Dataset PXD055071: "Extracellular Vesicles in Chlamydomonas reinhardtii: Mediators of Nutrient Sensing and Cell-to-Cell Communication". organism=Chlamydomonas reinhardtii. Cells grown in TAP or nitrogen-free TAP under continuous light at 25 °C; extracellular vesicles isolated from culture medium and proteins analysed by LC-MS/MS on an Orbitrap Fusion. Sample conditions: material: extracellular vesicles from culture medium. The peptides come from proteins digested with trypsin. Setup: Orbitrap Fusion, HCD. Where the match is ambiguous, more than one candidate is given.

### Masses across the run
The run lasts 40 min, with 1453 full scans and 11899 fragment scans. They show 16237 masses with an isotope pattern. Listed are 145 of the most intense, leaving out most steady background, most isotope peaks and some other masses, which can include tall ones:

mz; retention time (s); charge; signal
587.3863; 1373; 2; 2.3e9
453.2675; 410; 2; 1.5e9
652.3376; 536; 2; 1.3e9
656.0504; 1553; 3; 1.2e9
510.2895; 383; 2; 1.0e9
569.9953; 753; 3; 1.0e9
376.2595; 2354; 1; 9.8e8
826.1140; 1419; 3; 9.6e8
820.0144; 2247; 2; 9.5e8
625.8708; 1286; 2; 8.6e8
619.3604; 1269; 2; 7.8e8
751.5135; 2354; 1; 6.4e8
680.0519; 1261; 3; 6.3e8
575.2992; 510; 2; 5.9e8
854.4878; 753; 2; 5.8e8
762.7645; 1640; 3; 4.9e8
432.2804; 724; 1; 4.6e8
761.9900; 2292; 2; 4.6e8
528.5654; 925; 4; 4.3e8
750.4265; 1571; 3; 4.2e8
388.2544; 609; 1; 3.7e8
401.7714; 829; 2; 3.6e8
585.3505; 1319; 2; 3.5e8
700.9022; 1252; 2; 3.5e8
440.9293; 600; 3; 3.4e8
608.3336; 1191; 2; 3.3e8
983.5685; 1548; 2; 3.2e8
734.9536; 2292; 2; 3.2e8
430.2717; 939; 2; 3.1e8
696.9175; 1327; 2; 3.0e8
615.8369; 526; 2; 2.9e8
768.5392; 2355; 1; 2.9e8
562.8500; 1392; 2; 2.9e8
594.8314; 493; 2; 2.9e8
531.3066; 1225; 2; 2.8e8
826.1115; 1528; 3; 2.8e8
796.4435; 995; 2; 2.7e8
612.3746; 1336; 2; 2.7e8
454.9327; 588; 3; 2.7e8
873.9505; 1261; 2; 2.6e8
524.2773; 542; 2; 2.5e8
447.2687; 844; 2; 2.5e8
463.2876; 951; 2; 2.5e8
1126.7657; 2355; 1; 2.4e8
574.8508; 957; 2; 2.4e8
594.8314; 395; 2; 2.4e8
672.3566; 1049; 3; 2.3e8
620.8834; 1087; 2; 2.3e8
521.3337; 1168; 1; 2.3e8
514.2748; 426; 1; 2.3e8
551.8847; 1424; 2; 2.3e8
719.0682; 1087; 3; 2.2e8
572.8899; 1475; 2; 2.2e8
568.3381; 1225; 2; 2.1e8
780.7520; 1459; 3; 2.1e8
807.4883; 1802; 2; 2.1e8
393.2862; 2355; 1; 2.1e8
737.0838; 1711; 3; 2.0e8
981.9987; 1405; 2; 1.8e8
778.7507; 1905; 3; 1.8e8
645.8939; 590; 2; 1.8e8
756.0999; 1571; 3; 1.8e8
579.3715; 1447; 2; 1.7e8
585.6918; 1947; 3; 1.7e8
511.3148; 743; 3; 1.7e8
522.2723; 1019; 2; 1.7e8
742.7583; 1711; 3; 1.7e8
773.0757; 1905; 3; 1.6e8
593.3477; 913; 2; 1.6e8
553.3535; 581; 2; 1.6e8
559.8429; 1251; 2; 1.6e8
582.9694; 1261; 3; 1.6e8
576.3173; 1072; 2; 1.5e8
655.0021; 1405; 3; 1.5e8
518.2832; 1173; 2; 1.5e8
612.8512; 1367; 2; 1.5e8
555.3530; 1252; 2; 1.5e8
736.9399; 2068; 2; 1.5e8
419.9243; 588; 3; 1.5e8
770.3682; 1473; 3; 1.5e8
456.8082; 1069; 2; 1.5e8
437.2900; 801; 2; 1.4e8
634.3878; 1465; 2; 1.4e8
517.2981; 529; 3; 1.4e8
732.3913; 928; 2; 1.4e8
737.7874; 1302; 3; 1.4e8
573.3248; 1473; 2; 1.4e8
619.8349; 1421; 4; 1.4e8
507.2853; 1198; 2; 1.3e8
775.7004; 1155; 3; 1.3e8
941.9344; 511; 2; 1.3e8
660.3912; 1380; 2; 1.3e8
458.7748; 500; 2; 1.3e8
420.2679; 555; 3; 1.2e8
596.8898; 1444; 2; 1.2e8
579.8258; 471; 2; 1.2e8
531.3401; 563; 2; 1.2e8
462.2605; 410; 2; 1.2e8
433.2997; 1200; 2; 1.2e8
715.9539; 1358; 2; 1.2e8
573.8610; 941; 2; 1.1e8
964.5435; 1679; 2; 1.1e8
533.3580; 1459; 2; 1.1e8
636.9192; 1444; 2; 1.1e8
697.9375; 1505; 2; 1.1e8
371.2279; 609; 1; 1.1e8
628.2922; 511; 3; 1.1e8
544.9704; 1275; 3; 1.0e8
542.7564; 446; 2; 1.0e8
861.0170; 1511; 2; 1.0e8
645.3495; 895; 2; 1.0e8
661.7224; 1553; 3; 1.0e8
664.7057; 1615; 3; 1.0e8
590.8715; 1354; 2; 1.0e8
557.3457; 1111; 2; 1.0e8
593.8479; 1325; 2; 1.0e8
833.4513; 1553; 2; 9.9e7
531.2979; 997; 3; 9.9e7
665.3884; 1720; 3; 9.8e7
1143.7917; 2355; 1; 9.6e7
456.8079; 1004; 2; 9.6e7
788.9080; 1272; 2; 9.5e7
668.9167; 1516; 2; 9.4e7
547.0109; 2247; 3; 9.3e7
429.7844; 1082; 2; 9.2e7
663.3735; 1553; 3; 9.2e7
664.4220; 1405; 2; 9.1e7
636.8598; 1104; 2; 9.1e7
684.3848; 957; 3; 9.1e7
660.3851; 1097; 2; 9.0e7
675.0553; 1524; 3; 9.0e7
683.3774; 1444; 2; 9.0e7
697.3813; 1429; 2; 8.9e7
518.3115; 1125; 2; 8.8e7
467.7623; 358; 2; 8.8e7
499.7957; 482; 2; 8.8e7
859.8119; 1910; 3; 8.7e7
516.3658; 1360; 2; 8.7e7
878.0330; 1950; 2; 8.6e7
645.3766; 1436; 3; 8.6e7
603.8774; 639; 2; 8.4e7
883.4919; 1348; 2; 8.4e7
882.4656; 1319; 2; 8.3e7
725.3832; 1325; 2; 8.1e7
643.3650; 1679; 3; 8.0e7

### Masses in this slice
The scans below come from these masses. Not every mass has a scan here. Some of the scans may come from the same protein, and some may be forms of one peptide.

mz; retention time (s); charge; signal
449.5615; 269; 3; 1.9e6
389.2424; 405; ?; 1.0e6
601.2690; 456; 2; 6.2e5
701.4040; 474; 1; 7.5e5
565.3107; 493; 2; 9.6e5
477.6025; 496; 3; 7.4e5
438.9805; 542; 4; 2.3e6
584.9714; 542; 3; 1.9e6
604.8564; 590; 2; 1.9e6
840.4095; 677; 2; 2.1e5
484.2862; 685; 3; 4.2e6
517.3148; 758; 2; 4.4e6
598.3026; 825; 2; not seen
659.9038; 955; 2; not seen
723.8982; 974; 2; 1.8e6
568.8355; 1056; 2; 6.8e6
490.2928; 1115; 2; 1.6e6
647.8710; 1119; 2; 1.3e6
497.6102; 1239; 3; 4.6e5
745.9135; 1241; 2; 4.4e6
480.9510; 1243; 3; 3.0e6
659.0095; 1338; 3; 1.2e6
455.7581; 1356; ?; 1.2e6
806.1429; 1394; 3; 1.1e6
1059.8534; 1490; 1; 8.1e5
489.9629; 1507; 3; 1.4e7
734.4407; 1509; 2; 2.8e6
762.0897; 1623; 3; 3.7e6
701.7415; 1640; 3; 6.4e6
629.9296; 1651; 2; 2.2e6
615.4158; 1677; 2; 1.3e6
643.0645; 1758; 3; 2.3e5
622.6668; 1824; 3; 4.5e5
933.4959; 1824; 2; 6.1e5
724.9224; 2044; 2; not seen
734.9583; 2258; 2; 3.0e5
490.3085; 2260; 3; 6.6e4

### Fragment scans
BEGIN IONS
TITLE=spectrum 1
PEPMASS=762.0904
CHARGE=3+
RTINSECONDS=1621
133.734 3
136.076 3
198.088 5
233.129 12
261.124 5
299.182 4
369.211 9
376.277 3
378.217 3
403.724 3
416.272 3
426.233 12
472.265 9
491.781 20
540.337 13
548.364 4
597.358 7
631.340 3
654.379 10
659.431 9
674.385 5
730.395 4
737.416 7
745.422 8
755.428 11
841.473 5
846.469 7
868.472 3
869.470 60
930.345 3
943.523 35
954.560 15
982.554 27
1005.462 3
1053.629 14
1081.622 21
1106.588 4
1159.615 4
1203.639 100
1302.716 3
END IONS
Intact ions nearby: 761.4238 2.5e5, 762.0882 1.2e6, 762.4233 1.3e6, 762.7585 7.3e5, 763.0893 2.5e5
Peptide: not identified

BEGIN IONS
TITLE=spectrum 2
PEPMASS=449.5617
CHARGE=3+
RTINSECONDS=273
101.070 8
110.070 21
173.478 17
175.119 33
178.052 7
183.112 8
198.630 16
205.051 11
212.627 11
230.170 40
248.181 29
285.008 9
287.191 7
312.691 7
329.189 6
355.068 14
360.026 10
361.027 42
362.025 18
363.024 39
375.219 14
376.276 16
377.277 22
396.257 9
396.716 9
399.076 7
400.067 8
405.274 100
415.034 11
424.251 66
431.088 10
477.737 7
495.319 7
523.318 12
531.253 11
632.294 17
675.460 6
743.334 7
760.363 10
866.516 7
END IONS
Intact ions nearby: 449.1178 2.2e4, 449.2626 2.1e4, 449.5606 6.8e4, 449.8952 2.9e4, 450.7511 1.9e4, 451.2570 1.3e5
Peptide: [+229.1629]-GHVQTSDAM[+15.9949]R
Reliability: 98%
Identified fragments: Q immonium at 101.070; H immonium at 110.070; y1 at 175.119; b2++ at 212.627; whole tag at 230.170; b1 at 287.191; a2 at 396.257; b2 at 424.251; a3 at 495.319; b3 at 523.318; y5-CH4SO at 531.253; y6-CH4SO at 632.294

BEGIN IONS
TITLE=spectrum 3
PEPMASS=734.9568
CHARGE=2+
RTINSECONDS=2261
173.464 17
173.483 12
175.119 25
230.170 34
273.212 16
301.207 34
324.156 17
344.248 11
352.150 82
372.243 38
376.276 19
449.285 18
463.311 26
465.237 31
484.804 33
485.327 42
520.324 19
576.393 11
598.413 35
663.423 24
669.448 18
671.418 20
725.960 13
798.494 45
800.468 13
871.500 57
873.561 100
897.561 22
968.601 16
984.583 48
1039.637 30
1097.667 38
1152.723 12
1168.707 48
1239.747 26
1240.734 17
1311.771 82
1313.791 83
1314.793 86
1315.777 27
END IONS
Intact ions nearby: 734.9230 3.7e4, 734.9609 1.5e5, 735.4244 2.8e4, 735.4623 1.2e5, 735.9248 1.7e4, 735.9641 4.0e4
Peptide: [+229.1629]-AALLAEVAALAAR
Reliability: 99%
Identified fragments: y1 at 175.119; whole tag at 230.170; a1 at 273.212; b1 at 301.207; a2 at 344.248; b2 at 372.243; b3 at 485.327; b4 at 598.413; b5 at 669.448; y7 at 671.418; precursor-H2O++ at 725.960; b6 at 798.494; y8 at 800.468; y9 at 871.500; b7 at 897.561; b8 at 968.601; y10 at 984.583; b9 at 1039.637; y11 at 1097.667; b10 at 1152.723; y12 at 1168.707

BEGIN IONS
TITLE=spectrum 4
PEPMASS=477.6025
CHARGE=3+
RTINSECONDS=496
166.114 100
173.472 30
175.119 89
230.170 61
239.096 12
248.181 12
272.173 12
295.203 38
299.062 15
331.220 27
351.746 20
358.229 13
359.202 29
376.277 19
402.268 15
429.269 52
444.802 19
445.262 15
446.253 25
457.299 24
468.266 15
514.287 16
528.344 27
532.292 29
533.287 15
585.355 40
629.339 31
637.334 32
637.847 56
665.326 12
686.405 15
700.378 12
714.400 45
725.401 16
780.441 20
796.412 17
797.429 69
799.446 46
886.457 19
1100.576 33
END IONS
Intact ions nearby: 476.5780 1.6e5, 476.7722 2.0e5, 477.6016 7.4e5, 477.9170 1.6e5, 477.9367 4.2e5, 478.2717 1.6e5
Peptide: [+229.1629]-GAAVGEATVDRR
Reliability: 99%
Identified fragments: y2++ at 166.114; y1 at 175.119; whole tag at 230.170; y2 at 331.220; b2 at 358.229; y6++ at 359.202; b3 at 429.269; y3 at 446.253; b5 at 585.355; y5-NH3 at 629.339; a6 at 686.405; y6-NH3 at 700.378; b6 at 714.400; b10 at 1100.576

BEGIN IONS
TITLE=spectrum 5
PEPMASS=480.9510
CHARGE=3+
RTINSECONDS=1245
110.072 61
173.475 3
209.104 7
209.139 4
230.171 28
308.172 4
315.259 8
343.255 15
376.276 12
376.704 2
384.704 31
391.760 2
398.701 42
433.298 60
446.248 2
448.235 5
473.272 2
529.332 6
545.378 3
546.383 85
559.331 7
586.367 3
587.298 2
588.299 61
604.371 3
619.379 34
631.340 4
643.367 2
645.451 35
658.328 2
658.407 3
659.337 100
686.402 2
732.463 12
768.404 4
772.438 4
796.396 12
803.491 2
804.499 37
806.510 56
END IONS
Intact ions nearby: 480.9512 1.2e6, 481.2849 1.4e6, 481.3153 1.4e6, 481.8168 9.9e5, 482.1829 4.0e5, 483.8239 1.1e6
Peptide: [+229.1629]-GWDAHVLGK[+229.1629]
Reliability: 99%
Identified fragments: H immonium at 110.072; int(AH) at 209.104; whole tag at 230.171; int(AHV) at 308.172; y1 at 376.276; y5++ at 391.760; b5++ at 398.701; y2 at 433.298; b6++ at 448.235; b2 at 473.272; y3 at 546.383; b3 at 588.299; a4 at 631.340; y4 at 645.451; b4 at 659.337; a5 at 768.404; b5 at 796.396

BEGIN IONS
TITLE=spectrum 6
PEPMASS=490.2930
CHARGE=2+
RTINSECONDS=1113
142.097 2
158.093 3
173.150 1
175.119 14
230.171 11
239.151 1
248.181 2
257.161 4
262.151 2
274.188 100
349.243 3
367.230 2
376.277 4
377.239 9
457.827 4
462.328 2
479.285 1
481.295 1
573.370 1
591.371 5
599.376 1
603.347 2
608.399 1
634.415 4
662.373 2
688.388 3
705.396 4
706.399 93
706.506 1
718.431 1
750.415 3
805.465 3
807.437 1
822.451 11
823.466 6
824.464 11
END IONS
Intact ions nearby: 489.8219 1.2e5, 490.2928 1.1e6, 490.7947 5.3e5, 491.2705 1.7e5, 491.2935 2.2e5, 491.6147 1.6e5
Peptide: no confident match

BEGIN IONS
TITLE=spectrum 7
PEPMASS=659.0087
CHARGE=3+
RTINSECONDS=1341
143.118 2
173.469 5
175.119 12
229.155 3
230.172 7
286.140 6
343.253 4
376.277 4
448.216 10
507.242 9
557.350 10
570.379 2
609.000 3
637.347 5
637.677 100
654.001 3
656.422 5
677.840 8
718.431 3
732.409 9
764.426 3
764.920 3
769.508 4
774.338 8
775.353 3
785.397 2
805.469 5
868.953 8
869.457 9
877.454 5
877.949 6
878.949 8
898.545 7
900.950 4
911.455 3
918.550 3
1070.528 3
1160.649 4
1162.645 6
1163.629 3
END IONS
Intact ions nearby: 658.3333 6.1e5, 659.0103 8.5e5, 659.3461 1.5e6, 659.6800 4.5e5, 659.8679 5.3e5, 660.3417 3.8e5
Peptide: [+229.1629]-IVDVLEM[+15.9949]RPNDASDR
Reliability: 99%
Identified fragments: y1 at 175.119; whole tag at 230.172; b1 at 343.253; y4 at 448.216; b3 at 557.350; precursor-CH4SO+++ at 637.677; b4 at 656.422; b5 at 769.508; y7 at 774.338; b6 at 898.545; b14++ at 900.950

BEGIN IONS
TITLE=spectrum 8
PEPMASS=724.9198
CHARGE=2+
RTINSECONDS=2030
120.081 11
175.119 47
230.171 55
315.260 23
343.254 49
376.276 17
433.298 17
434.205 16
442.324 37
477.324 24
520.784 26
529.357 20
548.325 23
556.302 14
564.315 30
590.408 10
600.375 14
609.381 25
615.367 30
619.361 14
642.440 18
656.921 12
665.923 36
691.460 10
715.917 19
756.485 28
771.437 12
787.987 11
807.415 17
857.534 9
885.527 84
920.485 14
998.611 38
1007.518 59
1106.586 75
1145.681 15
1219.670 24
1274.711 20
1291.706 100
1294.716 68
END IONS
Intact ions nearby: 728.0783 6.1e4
Peptide: [+229.1629]-LVSLNEIFER
Reliability: 99%
Identified fragments: F immonium at 120.081; y1 at 175.119; whole tag at 230.171; a1 at 315.260; b1 at 343.254; y3-NH3 at 434.205; b2 at 442.324; b3 at 529.357; y4 at 564.315; b4 at 642.440; precursor-H2O++ at 715.917; b5 at 756.485; a6 at 857.534; b6 at 885.527; y7 at 920.485; b7 at 998.611; y8 at 1007.518; y9 at 1106.586; b8 at 1145.681; b9 at 1274.711

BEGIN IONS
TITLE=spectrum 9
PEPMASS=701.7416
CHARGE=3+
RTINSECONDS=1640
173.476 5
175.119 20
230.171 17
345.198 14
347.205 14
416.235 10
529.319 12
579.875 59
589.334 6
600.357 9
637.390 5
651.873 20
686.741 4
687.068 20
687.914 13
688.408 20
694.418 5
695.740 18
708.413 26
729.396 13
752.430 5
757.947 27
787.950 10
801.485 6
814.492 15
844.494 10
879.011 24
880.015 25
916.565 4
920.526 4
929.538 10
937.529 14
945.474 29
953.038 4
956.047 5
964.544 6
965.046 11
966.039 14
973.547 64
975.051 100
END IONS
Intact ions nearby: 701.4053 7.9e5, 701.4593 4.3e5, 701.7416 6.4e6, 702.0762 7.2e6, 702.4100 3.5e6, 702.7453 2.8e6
Peptide: [+229.1629]-DALAETDK[+229.1629]IVLETAR
Reliability: 99%
Identified fragments: y1 at 175.119; whole tag at 230.171; b1 at 345.198; y3 at 347.205; b2 at 416.235; b3 at 529.319; y8++ at 579.875; y5 at 589.334; b4 at 600.357; y9++ at 637.390; b8++ at 651.873; y10++ at 687.914; precursor-H2O+++ at 695.740; b9++ at 708.413; b5 at 729.396; y11++ at 752.430; b10++ at 757.947; y12++ at 787.950; y7 at 801.485; b11++ at 814.492; y13++ at 844.494; b12++ at 879.011; y14++ at 880.015; b13-H2O++ at 920.526; b13++ at 929.538; b7 at 945.474; b14-H2O++ at 956.047; b14++ at 965.046

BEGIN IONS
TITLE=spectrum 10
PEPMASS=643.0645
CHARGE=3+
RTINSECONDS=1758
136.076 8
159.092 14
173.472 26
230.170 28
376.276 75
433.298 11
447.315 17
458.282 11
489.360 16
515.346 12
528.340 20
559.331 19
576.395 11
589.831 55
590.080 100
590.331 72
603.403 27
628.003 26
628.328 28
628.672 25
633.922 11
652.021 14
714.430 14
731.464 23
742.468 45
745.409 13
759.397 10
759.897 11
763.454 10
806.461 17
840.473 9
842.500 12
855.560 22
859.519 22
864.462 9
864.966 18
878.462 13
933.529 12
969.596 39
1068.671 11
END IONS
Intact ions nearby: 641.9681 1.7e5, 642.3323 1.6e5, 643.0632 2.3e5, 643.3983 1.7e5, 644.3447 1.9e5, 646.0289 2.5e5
Peptide: [+229.1629]-VSVLGGLNVQQNIK[+229.1629]
Reliability: 99%
Identified fragments: whole tag at 230.170; y1 at 376.276; y2 at 489.360; b3 at 515.346; y3 at 603.403; y4-NH3 at 714.430; y4 at 731.464; b6 at 742.468; y5-NH3 at 842.500; b7 at 855.560; y5 at 859.519; b8 at 969.596; b9 at 1068.671

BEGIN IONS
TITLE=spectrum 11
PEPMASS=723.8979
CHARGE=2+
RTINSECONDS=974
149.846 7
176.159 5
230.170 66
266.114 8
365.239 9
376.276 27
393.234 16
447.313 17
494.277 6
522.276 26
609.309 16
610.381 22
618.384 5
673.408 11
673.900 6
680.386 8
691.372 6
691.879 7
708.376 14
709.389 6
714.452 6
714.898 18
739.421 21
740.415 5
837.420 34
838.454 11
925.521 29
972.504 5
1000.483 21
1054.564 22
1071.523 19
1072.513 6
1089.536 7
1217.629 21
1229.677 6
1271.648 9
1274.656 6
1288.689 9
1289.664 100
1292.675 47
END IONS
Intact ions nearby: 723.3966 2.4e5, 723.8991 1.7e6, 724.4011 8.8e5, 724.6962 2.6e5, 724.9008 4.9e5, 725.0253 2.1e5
Peptide: [+229.1629]-YESVEYAK[+229.1629]
Reliability: 99%
Identified fragments: whole tag at 230.170; a1 at 365.239; y1 at 376.276; b1 at 393.234; y2 at 447.313; a2 at 494.277; b2 at 522.276; b3 at 609.309; y3 at 610.381; a4 at 680.386; b4 at 708.376; precursor-H2O++ at 714.898; y4 at 739.421; b5 at 837.420; y6 at 925.521; b6 at 1000.483; y7 at 1054.564; b7 at 1071.523

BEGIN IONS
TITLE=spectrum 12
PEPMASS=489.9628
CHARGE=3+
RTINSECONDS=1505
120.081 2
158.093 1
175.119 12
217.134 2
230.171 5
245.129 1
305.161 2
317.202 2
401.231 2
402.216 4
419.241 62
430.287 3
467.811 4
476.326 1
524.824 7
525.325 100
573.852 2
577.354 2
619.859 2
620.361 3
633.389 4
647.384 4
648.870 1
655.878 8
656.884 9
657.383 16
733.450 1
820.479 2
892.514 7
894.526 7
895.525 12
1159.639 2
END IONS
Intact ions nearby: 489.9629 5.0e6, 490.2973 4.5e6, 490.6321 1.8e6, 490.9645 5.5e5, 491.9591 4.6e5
Peptide: [+229.1629]-SIFK[+229.1629]DPFR
Reliability: 99%
Identified fragments: F immonium at 120.081; y1-NH3 at 158.093; y1 at 175.119; int(PF-CO) at 217.134; whole tag at 230.171; int(PF) at 245.129; y2-NH3 at 305.161; b1 at 317.202; y3-H2O at 401.231; y3-NH3 at 402.216; y3 at 419.241; b2 at 430.287; b4++ at 467.811; b5++ at 525.325; b6++ at 573.852; b3 at 577.354; int(FK[+229.1629]D) at 620.361; b7++ at 647.384; int(IFK[+229.1629]D) at 733.450

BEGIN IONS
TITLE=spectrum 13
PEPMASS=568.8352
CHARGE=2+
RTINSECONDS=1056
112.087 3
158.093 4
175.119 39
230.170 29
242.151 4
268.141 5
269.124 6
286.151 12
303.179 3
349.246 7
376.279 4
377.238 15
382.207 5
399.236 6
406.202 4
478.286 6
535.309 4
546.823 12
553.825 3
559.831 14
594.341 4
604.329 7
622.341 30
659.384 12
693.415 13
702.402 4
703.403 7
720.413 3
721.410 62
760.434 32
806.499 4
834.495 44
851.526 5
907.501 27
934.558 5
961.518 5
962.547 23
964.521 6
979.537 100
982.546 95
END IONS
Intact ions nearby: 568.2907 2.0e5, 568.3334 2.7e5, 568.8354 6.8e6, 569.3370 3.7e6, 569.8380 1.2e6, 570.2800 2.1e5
Peptide: [+229.1629]-FTGSVLQR
Reliability: 99%
Identified fragments: R-NH3 immonium at 112.087; y1-NH3 at 158.093; y1 at 175.119; whole tag at 230.170; int(LQ) at 242.151; y2-NH3 at 286.151; y2 at 303.179; a1 at 349.246; b1 at 377.238; y3-NH3 at 399.236; b2 at 478.286; b3 at 535.309; precursor-H2O++ at 559.831; b4-H2O at 604.329; b4 at 622.341; y6 at 659.384; a5 at 693.415; b5-H2O at 703.403; b5 at 721.410; y7 at 760.434; a6 at 806.499; b6 at 834.495; a7 at 934.558; b7 at 962.547

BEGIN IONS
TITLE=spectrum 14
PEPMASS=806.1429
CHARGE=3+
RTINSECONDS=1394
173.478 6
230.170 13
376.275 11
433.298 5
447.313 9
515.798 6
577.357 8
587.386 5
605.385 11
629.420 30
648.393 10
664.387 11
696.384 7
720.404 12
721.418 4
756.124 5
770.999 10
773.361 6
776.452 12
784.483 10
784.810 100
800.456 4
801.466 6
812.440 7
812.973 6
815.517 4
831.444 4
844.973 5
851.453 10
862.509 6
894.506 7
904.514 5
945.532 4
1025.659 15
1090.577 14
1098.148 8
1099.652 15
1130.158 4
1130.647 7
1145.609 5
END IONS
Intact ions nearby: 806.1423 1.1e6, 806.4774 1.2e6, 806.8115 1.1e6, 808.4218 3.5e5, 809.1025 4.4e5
Peptide: [+229.1629]-GM[+15.9949]EVVDTGK[+229.1629]PLSVPVGK[+229.1629]
Reliability: 90%
Identified fragments: whole tag at 230.170; y1 at 376.275; y2 at 433.298; y4 at 629.420; b9++ at 696.384; y11++ at 770.999; precursor-CH4SO+++ at 784.810; precursor-NH3+++ at 800.456; b11++ at 801.466; b6-CH4SO at 812.440; y6 at 815.517; b12++ at 844.973; b13++ at 894.506; y8 at 1025.659

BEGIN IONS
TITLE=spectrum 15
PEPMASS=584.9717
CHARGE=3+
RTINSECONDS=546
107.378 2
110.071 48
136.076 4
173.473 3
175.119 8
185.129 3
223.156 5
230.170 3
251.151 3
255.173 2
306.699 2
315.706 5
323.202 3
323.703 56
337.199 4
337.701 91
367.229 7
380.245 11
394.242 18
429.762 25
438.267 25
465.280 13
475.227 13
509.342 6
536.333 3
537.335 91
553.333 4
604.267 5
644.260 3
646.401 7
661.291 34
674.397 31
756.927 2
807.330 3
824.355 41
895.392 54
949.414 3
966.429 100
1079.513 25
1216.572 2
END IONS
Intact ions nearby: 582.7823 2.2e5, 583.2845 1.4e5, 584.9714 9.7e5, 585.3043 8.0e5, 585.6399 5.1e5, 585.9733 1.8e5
Peptide: [+229.1629]-HAVHIAAYGEGNER
Reliability: 99%
Identified fragments: H immonium at 110.071; Y immonium at 136.076; y1 at 175.119; int(IA) at 185.129; int(HI-CO) at 223.156; whole tag at 230.170; int(HI) at 251.151; b4++ at 337.701; b1 at 367.229; b5++ at 394.242; b6++ at 429.762; b2 at 438.267; b7++ at 465.280; y4 at 475.227; a3 at 509.342; b3 at 537.335; y5 at 604.267; y6-NH3 at 644.260; a4 at 646.401; y6 at 661.291; b4 at 674.397; y7-NH3 at 807.330; y7 at 824.355; y8 at 895.392; y9 at 966.429; y10 at 1079.513; y11 at 1216.572

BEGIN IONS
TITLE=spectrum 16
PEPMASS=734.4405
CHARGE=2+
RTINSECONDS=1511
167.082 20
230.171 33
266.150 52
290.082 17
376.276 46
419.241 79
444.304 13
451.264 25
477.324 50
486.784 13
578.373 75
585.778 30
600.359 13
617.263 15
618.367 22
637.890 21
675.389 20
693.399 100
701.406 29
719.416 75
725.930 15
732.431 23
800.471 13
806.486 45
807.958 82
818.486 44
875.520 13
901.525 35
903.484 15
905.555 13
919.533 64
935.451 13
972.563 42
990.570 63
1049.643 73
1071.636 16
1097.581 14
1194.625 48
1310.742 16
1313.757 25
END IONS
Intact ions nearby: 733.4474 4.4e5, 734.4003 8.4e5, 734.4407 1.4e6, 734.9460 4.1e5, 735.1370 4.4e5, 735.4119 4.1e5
Peptide: [+229.1629]-SIFK[+229.1629]DPFR
Reliability: 60%
Identified fragments: whole tag at 230.171; y3 at 419.241; precursor-NH3++ at 725.930; b5 at 1049.643

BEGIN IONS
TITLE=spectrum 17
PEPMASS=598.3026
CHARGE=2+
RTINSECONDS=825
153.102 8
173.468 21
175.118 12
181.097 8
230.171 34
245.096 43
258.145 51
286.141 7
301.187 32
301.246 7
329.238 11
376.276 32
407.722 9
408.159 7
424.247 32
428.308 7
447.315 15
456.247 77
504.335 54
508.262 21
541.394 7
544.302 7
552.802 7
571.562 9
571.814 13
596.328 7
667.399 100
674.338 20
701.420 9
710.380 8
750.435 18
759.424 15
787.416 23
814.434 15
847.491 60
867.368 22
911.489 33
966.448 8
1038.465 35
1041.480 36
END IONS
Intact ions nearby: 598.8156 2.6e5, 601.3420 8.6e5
Peptide: [+229.1629]-VVLC[+57.0215]C[+57.0215]C[+57.0215]R
Reliability: 90%
Identified fragments: y1 at 175.118; whole tag at 230.171; a1 at 301.246; b1 at 329.238; b2 at 428.308; b3 at 541.394; b4 at 701.420; y6 at 867.368

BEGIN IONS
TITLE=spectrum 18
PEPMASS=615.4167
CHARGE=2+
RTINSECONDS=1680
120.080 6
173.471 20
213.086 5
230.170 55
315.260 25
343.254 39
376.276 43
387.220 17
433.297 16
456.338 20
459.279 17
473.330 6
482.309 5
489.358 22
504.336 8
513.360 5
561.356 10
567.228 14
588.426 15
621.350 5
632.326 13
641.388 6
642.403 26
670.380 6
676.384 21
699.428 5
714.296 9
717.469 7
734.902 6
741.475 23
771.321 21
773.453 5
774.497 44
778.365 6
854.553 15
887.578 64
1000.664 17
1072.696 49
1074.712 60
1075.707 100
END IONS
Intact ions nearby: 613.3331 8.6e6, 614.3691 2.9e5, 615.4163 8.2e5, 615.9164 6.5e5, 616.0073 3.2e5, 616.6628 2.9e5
Peptide: [+229.1629]-LLGEVIK[+229.1629]
Reliability: 65%
Lower-ranked matches: [+229.1629]-ILGEVIK[+229.1629], 30%
Leucine and isoleucine cannot be told apart here.
Identified fragments for the leading candidate: whole tag at 230.170; a1 at 315.260; b1 at 343.254; y1 at 376.276; b2 at 456.338; y2 at 489.358; b3 at 513.360; y3 at 588.426; b4 at 642.403; y4 at 717.469; b5 at 741.475; y5 at 774.497; b6 at 854.553; y6 at 887.578

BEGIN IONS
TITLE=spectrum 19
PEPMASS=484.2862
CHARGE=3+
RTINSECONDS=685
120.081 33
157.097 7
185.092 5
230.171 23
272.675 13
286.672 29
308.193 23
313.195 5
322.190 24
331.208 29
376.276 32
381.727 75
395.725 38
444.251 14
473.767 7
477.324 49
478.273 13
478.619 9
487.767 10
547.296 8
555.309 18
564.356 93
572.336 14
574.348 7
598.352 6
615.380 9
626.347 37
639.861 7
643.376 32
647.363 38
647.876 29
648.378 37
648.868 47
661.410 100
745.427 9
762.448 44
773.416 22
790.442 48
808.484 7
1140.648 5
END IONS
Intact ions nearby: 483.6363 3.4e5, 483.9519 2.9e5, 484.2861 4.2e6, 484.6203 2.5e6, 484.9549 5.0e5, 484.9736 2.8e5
Peptide: [+229.1629]-RGEAFPSTK[+229.1629]
Reliability: 99%
Identified fragments: F immonium at 120.081; int(PS-CO) at 157.097; int(PS) at 185.092; whole tag at 230.171; b3++ at 286.672; b4++ at 322.190; y4++ at 331.208; y1 at 376.276; b5++ at 395.725; b6++ at 444.251; y2 at 477.324; b7++ at 487.767; b3-NH3 at 555.309; y3 at 564.356; b3 at 572.336; a4 at 615.380; b4-NH3 at 626.347; b4 at 643.376; y4 at 661.410; a5 at 762.448; b5-NH3 at 773.416; b5 at 790.442; y5 at 808.484

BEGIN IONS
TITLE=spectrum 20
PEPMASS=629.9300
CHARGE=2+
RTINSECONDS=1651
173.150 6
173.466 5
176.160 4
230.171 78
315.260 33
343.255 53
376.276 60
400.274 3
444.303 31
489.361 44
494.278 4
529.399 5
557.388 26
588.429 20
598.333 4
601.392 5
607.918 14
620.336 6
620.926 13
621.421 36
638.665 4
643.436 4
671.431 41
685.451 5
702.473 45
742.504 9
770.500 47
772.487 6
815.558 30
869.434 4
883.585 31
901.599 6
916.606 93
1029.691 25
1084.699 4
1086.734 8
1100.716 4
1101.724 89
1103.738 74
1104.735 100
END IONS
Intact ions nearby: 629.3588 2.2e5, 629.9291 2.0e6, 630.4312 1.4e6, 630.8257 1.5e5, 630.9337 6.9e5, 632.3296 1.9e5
Peptide: [+229.1629]-ITLNVIK[+229.1629]
Reliability: 99%
Identified fragments: whole tag at 230.171; a1 at 315.260; b1 at 343.255; y1 at 376.276; b2 at 444.303; y2 at 489.361; b3 at 557.388; y3 at 588.429; precursor-H2O++ at 620.926; precursor-NH3++ at 621.421; a4 at 643.436; b4 at 671.431; y4-NH3 at 685.451; y4 at 702.473; a5 at 742.504; b5 at 770.500; y5 at 815.558; b6 at 883.585; y6 at 916.606

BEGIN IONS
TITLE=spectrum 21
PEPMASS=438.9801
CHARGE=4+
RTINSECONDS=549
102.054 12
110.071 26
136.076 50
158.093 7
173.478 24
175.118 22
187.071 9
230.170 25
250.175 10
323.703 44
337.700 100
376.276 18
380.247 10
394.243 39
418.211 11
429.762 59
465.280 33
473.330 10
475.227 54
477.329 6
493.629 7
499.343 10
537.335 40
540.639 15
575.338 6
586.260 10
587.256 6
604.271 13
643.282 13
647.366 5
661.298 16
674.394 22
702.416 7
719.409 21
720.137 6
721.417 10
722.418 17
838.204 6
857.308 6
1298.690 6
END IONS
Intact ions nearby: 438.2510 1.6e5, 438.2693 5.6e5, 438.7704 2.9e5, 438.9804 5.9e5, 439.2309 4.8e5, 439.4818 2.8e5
Same neutral mass as scan 15, in a different charge state and at about the same time. Shared peaks include scan 15's b4, b4++, b5++, b6++, b7++, y1, y4 and y5.
Peptide: [+229.1629]-HAVHIAAYGEGNER
Reliability: 99%
Identified fragments: E immonium at 102.054; H immonium at 110.071; Y immonium at 136.076; y1-NH3 at 158.093; y1 at 175.118; int(GE) at 187.071; whole tag at 230.170; b4++ at 337.700; b5++ at 394.243; b6++ at 429.762; b7++ at 465.280; y4 at 475.227; b3 at 537.335; y5-H2O at 586.260; y5 at 604.271; y6-H2O at 643.282; b4 at 674.394

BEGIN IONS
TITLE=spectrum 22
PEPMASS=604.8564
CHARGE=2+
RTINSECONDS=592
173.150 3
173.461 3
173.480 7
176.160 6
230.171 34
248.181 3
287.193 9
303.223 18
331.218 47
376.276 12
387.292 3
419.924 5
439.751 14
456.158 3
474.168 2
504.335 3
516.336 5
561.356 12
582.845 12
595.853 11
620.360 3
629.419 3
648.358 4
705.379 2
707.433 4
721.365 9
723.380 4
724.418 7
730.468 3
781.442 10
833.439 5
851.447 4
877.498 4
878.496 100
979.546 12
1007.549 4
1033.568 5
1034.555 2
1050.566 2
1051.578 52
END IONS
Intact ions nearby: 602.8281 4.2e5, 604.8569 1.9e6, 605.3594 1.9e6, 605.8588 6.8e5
Peptide: [+229.1629]-TPGYGQK[+229.1629]
Reliability: 99%
Identified fragments: whole tag at 230.171; a1 at 303.223; b1 at 331.218; y1 at 376.276; y6++ at 439.751; y2 at 504.335; y3 at 561.356; precursor-H2O++ at 595.853; a4 at 620.360; b4 at 648.358; b5 at 705.379; y4 at 724.418; y5 at 781.442; b6 at 833.439; y6 at 878.496

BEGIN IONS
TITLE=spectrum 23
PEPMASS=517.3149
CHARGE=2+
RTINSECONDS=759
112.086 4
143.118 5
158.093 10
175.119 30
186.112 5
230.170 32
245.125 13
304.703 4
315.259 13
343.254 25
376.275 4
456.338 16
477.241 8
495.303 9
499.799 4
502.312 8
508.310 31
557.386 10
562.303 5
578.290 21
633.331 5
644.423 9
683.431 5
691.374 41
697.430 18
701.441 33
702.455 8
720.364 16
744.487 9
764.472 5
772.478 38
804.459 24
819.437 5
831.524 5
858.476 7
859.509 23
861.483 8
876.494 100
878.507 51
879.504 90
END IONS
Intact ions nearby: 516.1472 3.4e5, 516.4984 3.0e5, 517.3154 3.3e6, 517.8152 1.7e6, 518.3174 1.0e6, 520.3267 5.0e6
Peptide: [+229.1629]-LLTSGASR
Reliability: 80%
Lower-ranked matches: [+229.1629]-LLTGSSAR, 15%
More than one sequence is compatible with the scan.
Identified fragments for the leading candidate: R-NH3 immonium at 112.086; y1-NH3 at 158.093; y1 at 175.119; whole tag at 230.170; y2-NH3 at 245.125; a1 at 315.259; b1 at 343.254; b2 at 456.338; y5 at 477.241; precursor-H2O++ at 508.310; b3 at 557.386; y6 at 578.290; b4 at 644.423; b5-H2O at 683.431; y7 at 691.374; b5 at 701.441; a6 at 744.487; b6 at 772.478; b7 at 859.509

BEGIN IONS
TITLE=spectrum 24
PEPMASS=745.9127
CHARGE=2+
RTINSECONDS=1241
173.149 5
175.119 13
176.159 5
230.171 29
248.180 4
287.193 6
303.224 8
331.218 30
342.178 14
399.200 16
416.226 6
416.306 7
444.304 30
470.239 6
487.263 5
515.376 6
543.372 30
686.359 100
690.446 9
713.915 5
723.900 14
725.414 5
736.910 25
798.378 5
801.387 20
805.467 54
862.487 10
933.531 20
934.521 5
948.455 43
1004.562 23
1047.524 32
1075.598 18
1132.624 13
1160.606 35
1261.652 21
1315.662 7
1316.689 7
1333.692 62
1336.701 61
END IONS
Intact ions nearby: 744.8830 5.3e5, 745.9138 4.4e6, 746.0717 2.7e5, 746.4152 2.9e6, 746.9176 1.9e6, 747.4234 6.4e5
Peptide: [+229.1629]-TLVFDGAAAGPSR
Reliability: 99%
Identified fragments: y1 at 175.119; whole tag at 230.171; a1 at 303.224; b1 at 331.218; y3-NH3 at 342.178; y4-NH3 at 399.200; y4 at 416.226; a2 at 416.306; b2 at 444.304; y5-NH3 at 470.239; y5 at 487.263; a3 at 515.376; b3 at 543.372; y8 at 686.359; b4 at 690.446; precursor-H2O++ at 736.910; y9 at 801.387; b5 at 805.467; b6 at 862.487; b7 at 933.531; y10 at 948.455; b8 at 1004.562; y11 at 1047.524; b9 at 1075.598; b10 at 1132.624; y12 at 1160.606

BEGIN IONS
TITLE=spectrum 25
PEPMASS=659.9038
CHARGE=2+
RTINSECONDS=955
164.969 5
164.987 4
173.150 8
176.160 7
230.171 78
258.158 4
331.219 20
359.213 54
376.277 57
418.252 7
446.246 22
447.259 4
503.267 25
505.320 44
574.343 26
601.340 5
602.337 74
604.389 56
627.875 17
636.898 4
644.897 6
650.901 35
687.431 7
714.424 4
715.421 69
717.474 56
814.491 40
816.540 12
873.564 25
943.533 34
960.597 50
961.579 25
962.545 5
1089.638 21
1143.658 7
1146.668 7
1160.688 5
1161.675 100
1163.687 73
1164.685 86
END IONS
Peptide: [+229.1629]-ESGVIVEK[+229.1629]
Reliability: 99%
Identified fragments: whole tag at 230.171; a1 at 331.219; b1 at 359.213; y1 at 376.277; a2 at 418.252; b2 at 446.246; b3 at 503.267; y2 at 505.320; a4 at 574.343; b4 at 602.337; y3 at 604.389; precursor-H2O++ at 650.901; a5 at 687.431; b5 at 715.421; y4 at 717.474; b6 at 814.491; y5 at 816.540; y6 at 873.564; b7 at 943.533; y7 at 960.597

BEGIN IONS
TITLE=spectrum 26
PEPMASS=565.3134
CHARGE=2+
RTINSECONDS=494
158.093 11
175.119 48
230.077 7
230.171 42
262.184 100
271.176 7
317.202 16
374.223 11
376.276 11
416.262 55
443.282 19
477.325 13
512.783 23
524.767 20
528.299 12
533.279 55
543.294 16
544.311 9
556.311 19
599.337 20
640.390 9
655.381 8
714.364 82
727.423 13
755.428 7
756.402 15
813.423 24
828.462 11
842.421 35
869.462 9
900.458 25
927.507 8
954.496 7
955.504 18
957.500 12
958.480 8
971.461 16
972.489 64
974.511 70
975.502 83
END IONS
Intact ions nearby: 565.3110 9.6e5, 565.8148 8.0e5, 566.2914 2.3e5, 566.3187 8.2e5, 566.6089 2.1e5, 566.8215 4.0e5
Peptide: [+229.1629]-SGPGADQLR
Reliability: 99%
Identified fragments: y1-NH3 at 158.093; y1 at 175.119; whole tag at 230.171; y2-NH3 at 271.176; b1 at 317.202; b2 at 374.223; y3 at 416.262; a3 at 443.282; b4 at 528.299; precursor-H2O++ at 556.311; b5 at 599.337; b6 at 714.364; y7 at 756.402; y8 at 813.423; b7 at 842.421; a8 at 927.507; b8 at 955.504

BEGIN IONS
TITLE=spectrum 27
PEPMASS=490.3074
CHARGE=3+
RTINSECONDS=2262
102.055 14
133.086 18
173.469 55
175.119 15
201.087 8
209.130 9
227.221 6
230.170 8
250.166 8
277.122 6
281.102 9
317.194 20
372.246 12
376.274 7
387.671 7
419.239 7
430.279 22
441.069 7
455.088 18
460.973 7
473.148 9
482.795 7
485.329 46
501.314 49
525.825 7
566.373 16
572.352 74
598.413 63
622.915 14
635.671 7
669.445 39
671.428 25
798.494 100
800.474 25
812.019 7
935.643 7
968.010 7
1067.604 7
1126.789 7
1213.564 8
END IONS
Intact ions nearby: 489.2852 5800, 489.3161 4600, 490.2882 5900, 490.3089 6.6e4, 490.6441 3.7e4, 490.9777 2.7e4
Same neutral mass as scan 3, at another charge and at about the same time. Shared peaks include scan 3's b2, b3, b4, b5, b6, y1, y7 and y8.
Peptide: [+229.1629]-AALLAEVAALAAR
Reliability: 99%
Identified fragments: E immonium at 102.055; y1 at 175.119; int(AE) at 201.087; whole tag at 230.170; y3 at 317.194; b2 at 372.246; y4 at 430.279; b3 at 485.329; y5 at 501.314; y6 at 572.352; b4 at 598.413; b5 at 669.445; y7 at 671.428; b6 at 798.494; y8 at 800.474

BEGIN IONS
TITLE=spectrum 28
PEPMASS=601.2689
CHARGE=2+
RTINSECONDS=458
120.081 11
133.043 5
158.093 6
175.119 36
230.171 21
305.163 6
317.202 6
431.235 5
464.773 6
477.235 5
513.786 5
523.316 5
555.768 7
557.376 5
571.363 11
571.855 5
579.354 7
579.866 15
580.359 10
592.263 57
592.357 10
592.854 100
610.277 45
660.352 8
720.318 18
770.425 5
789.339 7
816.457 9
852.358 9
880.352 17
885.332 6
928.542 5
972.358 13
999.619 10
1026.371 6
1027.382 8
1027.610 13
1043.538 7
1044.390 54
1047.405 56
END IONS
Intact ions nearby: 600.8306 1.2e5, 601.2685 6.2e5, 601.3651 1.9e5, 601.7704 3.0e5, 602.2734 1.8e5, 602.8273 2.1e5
Peptide: [+229.1629]-SC[+57.0215]DQC[+57.0215]FR
Reliability: 99%
Identified fragments: F immonium at 120.081; C(cam) immonium at 133.043; y1-NH3 at 158.093; y1 at 175.119; whole tag at 230.171; y2-NH3 at 305.163; b1 at 317.202; b2 at 477.235; b3 at 592.263; y4 at 610.277; b4 at 720.318; a5 at 852.358; b5 at 880.352; y6 at 885.332

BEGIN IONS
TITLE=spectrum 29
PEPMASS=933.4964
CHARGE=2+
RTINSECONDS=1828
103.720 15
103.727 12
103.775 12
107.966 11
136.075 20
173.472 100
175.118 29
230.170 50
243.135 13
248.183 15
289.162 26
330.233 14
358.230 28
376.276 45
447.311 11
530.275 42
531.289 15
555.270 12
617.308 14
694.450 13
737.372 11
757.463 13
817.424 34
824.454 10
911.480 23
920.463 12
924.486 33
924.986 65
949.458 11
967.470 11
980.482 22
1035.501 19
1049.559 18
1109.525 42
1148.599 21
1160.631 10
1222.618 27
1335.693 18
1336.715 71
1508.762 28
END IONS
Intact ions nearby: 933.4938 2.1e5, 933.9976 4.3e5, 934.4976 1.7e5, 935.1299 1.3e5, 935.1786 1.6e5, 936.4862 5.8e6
Peptide: [+229.1629]-QGDSTVYELLIENR
Reliability: 99%
Identified fragments: Y immonium at 136.075; y1 at 175.118; whole tag at 230.170; int(EL) at 243.135; y2 at 289.162; a1 at 330.233; b1 at 358.230; b3 at 530.275; y4 at 531.289; b4 at 617.308; y6 at 757.463; b6 at 817.424; precursor-H2O++ at 924.486; precursor-NH3++ at 924.986; b7 at 980.482; y8 at 1049.559; b8 at 1109.525; b9 at 1222.618; b10 at 1335.693; y11 at 1336.715; y13 at 1508.762

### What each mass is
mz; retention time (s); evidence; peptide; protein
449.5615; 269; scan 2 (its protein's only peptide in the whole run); [+229.1629]-GHVQTSDAM[+15.9949]R; Acetyl-coenzyme A synthetase (A8JFR9) (rests on one peptide)
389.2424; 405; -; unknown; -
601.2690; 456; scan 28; [+229.1629]-SC[+57.0215]DQC[+57.0215]FR; Uncharacterized protein (A0A2K3E5W8)
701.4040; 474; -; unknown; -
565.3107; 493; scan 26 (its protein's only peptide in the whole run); [+229.1629]-SGPGADQLR; SRCR domain-containing protein (A0A2K3DT68) (rests on one peptide)
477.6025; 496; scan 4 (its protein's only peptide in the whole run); [+229.1629]-GAAVGEATVDRR; PX domain-containing protein (A0A2K3E1S3) (rests on one peptide)
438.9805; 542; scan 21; [+229.1629]-HAVHIAAYGEGNER; GLN1
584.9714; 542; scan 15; [+229.1629]-HAVHIAAYGEGNER; GLN1
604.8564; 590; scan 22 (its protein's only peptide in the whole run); [+229.1629]-TPGYGQK[+229.1629]; RNA helicase (A0A2K3D9L7) (rests on one peptide)
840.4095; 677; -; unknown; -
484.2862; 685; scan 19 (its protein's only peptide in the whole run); [+229.1629]-RGEAFPSTK[+229.1629]; Uncharacterized protein (A0A2K3CVB0) (rests on one peptide)
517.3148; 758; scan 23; [+229.1629]-LLTSGASR (uncertain); Clathrin adaptor alpha/beta/gamma-adaptin appendage Ig-like subdomain domain-containing protein (A0A2K3D282), if the peptide is right
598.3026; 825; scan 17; [+229.1629]-VVLC[+57.0215]C[+57.0215]C[+57.0215]R; Clathrin adaptor alpha/beta/gamma-adaptin appendage Ig-like subdomain domain-containing protein (A0A2K3D282)
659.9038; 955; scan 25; [+229.1629]-ESGVIVEK[+229.1629]; atpB
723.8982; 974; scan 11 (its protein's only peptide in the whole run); [+229.1629]-YESVEYAK[+229.1629]; Cds1 (rests on one peptide)
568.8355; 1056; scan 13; [+229.1629]-FTGSVLQR; SPARK domain-containing protein (A0A2K3CXS2)
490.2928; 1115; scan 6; unknown; -
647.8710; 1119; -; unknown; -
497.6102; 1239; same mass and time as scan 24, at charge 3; [+229.1629]-TLVFDGAAAGPSR; SPARK domain-containing protein (A0A2K3CXS2)
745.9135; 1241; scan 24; [+229.1629]-TLVFDGAAAGPSR; SPARK domain-containing protein (A0A2K3CXS2)
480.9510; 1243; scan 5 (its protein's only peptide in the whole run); [+229.1629]-GWDAHVLGK[+229.1629]; phosphoglycerate mutase (2,3-diphosphoglycerate-independent) (A8HVU5) (rests on one peptide)
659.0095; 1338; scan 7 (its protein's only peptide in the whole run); [+229.1629]-IVDVLEM[+15.9949]RPNDASDR; CAH2 (rests on one peptide)
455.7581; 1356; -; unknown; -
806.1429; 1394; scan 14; [+229.1629]-GM[+15.9949]EVVDTGK[+229.1629]PLSVPVGK[+229.1629]; atpB
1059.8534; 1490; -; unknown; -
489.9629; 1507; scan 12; [+229.1629]-SIFK[+229.1629]DPFR; GLN1
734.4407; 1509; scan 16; [+229.1629]-SIFK[+229.1629]DPFR (uncertain); GLN1, if the peptide is right
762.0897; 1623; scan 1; unknown; -
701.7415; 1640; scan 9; [+229.1629]-DALAETDK[+229.1629]IVLETAR; H(+)-transporting two-sector ATPase (A8I164)
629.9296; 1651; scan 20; [+229.1629]-ITLNVIK[+229.1629]; H(+)-transporting two-sector ATPase (A8I164)
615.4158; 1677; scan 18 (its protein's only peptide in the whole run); [+229.1629]-LLGEVIK[+229.1629] (I or L uncertain); Bifunctional lysine-specific demethylase and histidyl-hydroxylase (A0A2K3DLP9) (rests on one peptide)
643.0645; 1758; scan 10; [+229.1629]-VSVLGGLNVQQNIK[+229.1629]; C-type lectin domain-containing protein (A0A2K3E4Z2)
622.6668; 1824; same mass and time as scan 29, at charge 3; [+229.1629]-QGDSTVYELLIENR; C-type lectin domain-containing protein (A0A2K3E4Z2)
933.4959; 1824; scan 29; [+229.1629]-QGDSTVYELLIENR; C-type lectin domain-containing protein (A0A2K3E4Z2)
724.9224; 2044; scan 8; [+229.1629]-LVSLNEIFER; Uncharacterized protein (A0A2K3E5W8)
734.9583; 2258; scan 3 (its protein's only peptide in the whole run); [+229.1629]-AALLAEVAALAAR; Adenosine deaminase domain-containing protein (A0A2K3DS52) (rests on one peptide)
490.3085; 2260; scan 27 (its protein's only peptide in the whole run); [+229.1629]-AALLAEVAALAAR; Adenosine deaminase domain-containing protein (A0A2K3DS52) (rests on one peptide)

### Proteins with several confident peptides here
- Scans 8 and 28: 2 peptides of Uncharacterized protein (CHLRE_01g018350v5, A0A2K3E5W8). These scans cover residues 346-355 and 633-639 of its 700 residues.
- Scans 9 and 20: 2 peptides of H(+)-transporting two-sector ATPase (CHLRE_10g461050v5, A8I164). These scans cover residues 493-507 and 562-568 of its 616 residues.
- Scans 10 and 29: 2 peptides of C-type lectin domain-containing protein (CHLRE_01g002861v5, A0A2K3E4Z2). These scans cover residues 1937-1964 of its 2722 residues.
- Scans 12, 15 and 21: 2 peptides of Glutamine synthetase cytosolic isozyme (GLN1, Q42688). These scans cover residues 95-102 and 305-318 of its 382 residues. Scan 16 may belong here too.
- Scans 13 and 24: 2 peptides of SPARK domain-containing protein (CHLRE_14g618550v5, A0A2K3CXS2). These scans cover residues 175-182 and 491-503 of its 767 residues.
- Scans 14 and 25: 2 peptides of ATP synthase subunit beta, chloroplastic (atpB, P06541). These scans cover residues 78-94 and 208-215 of its 481 residues.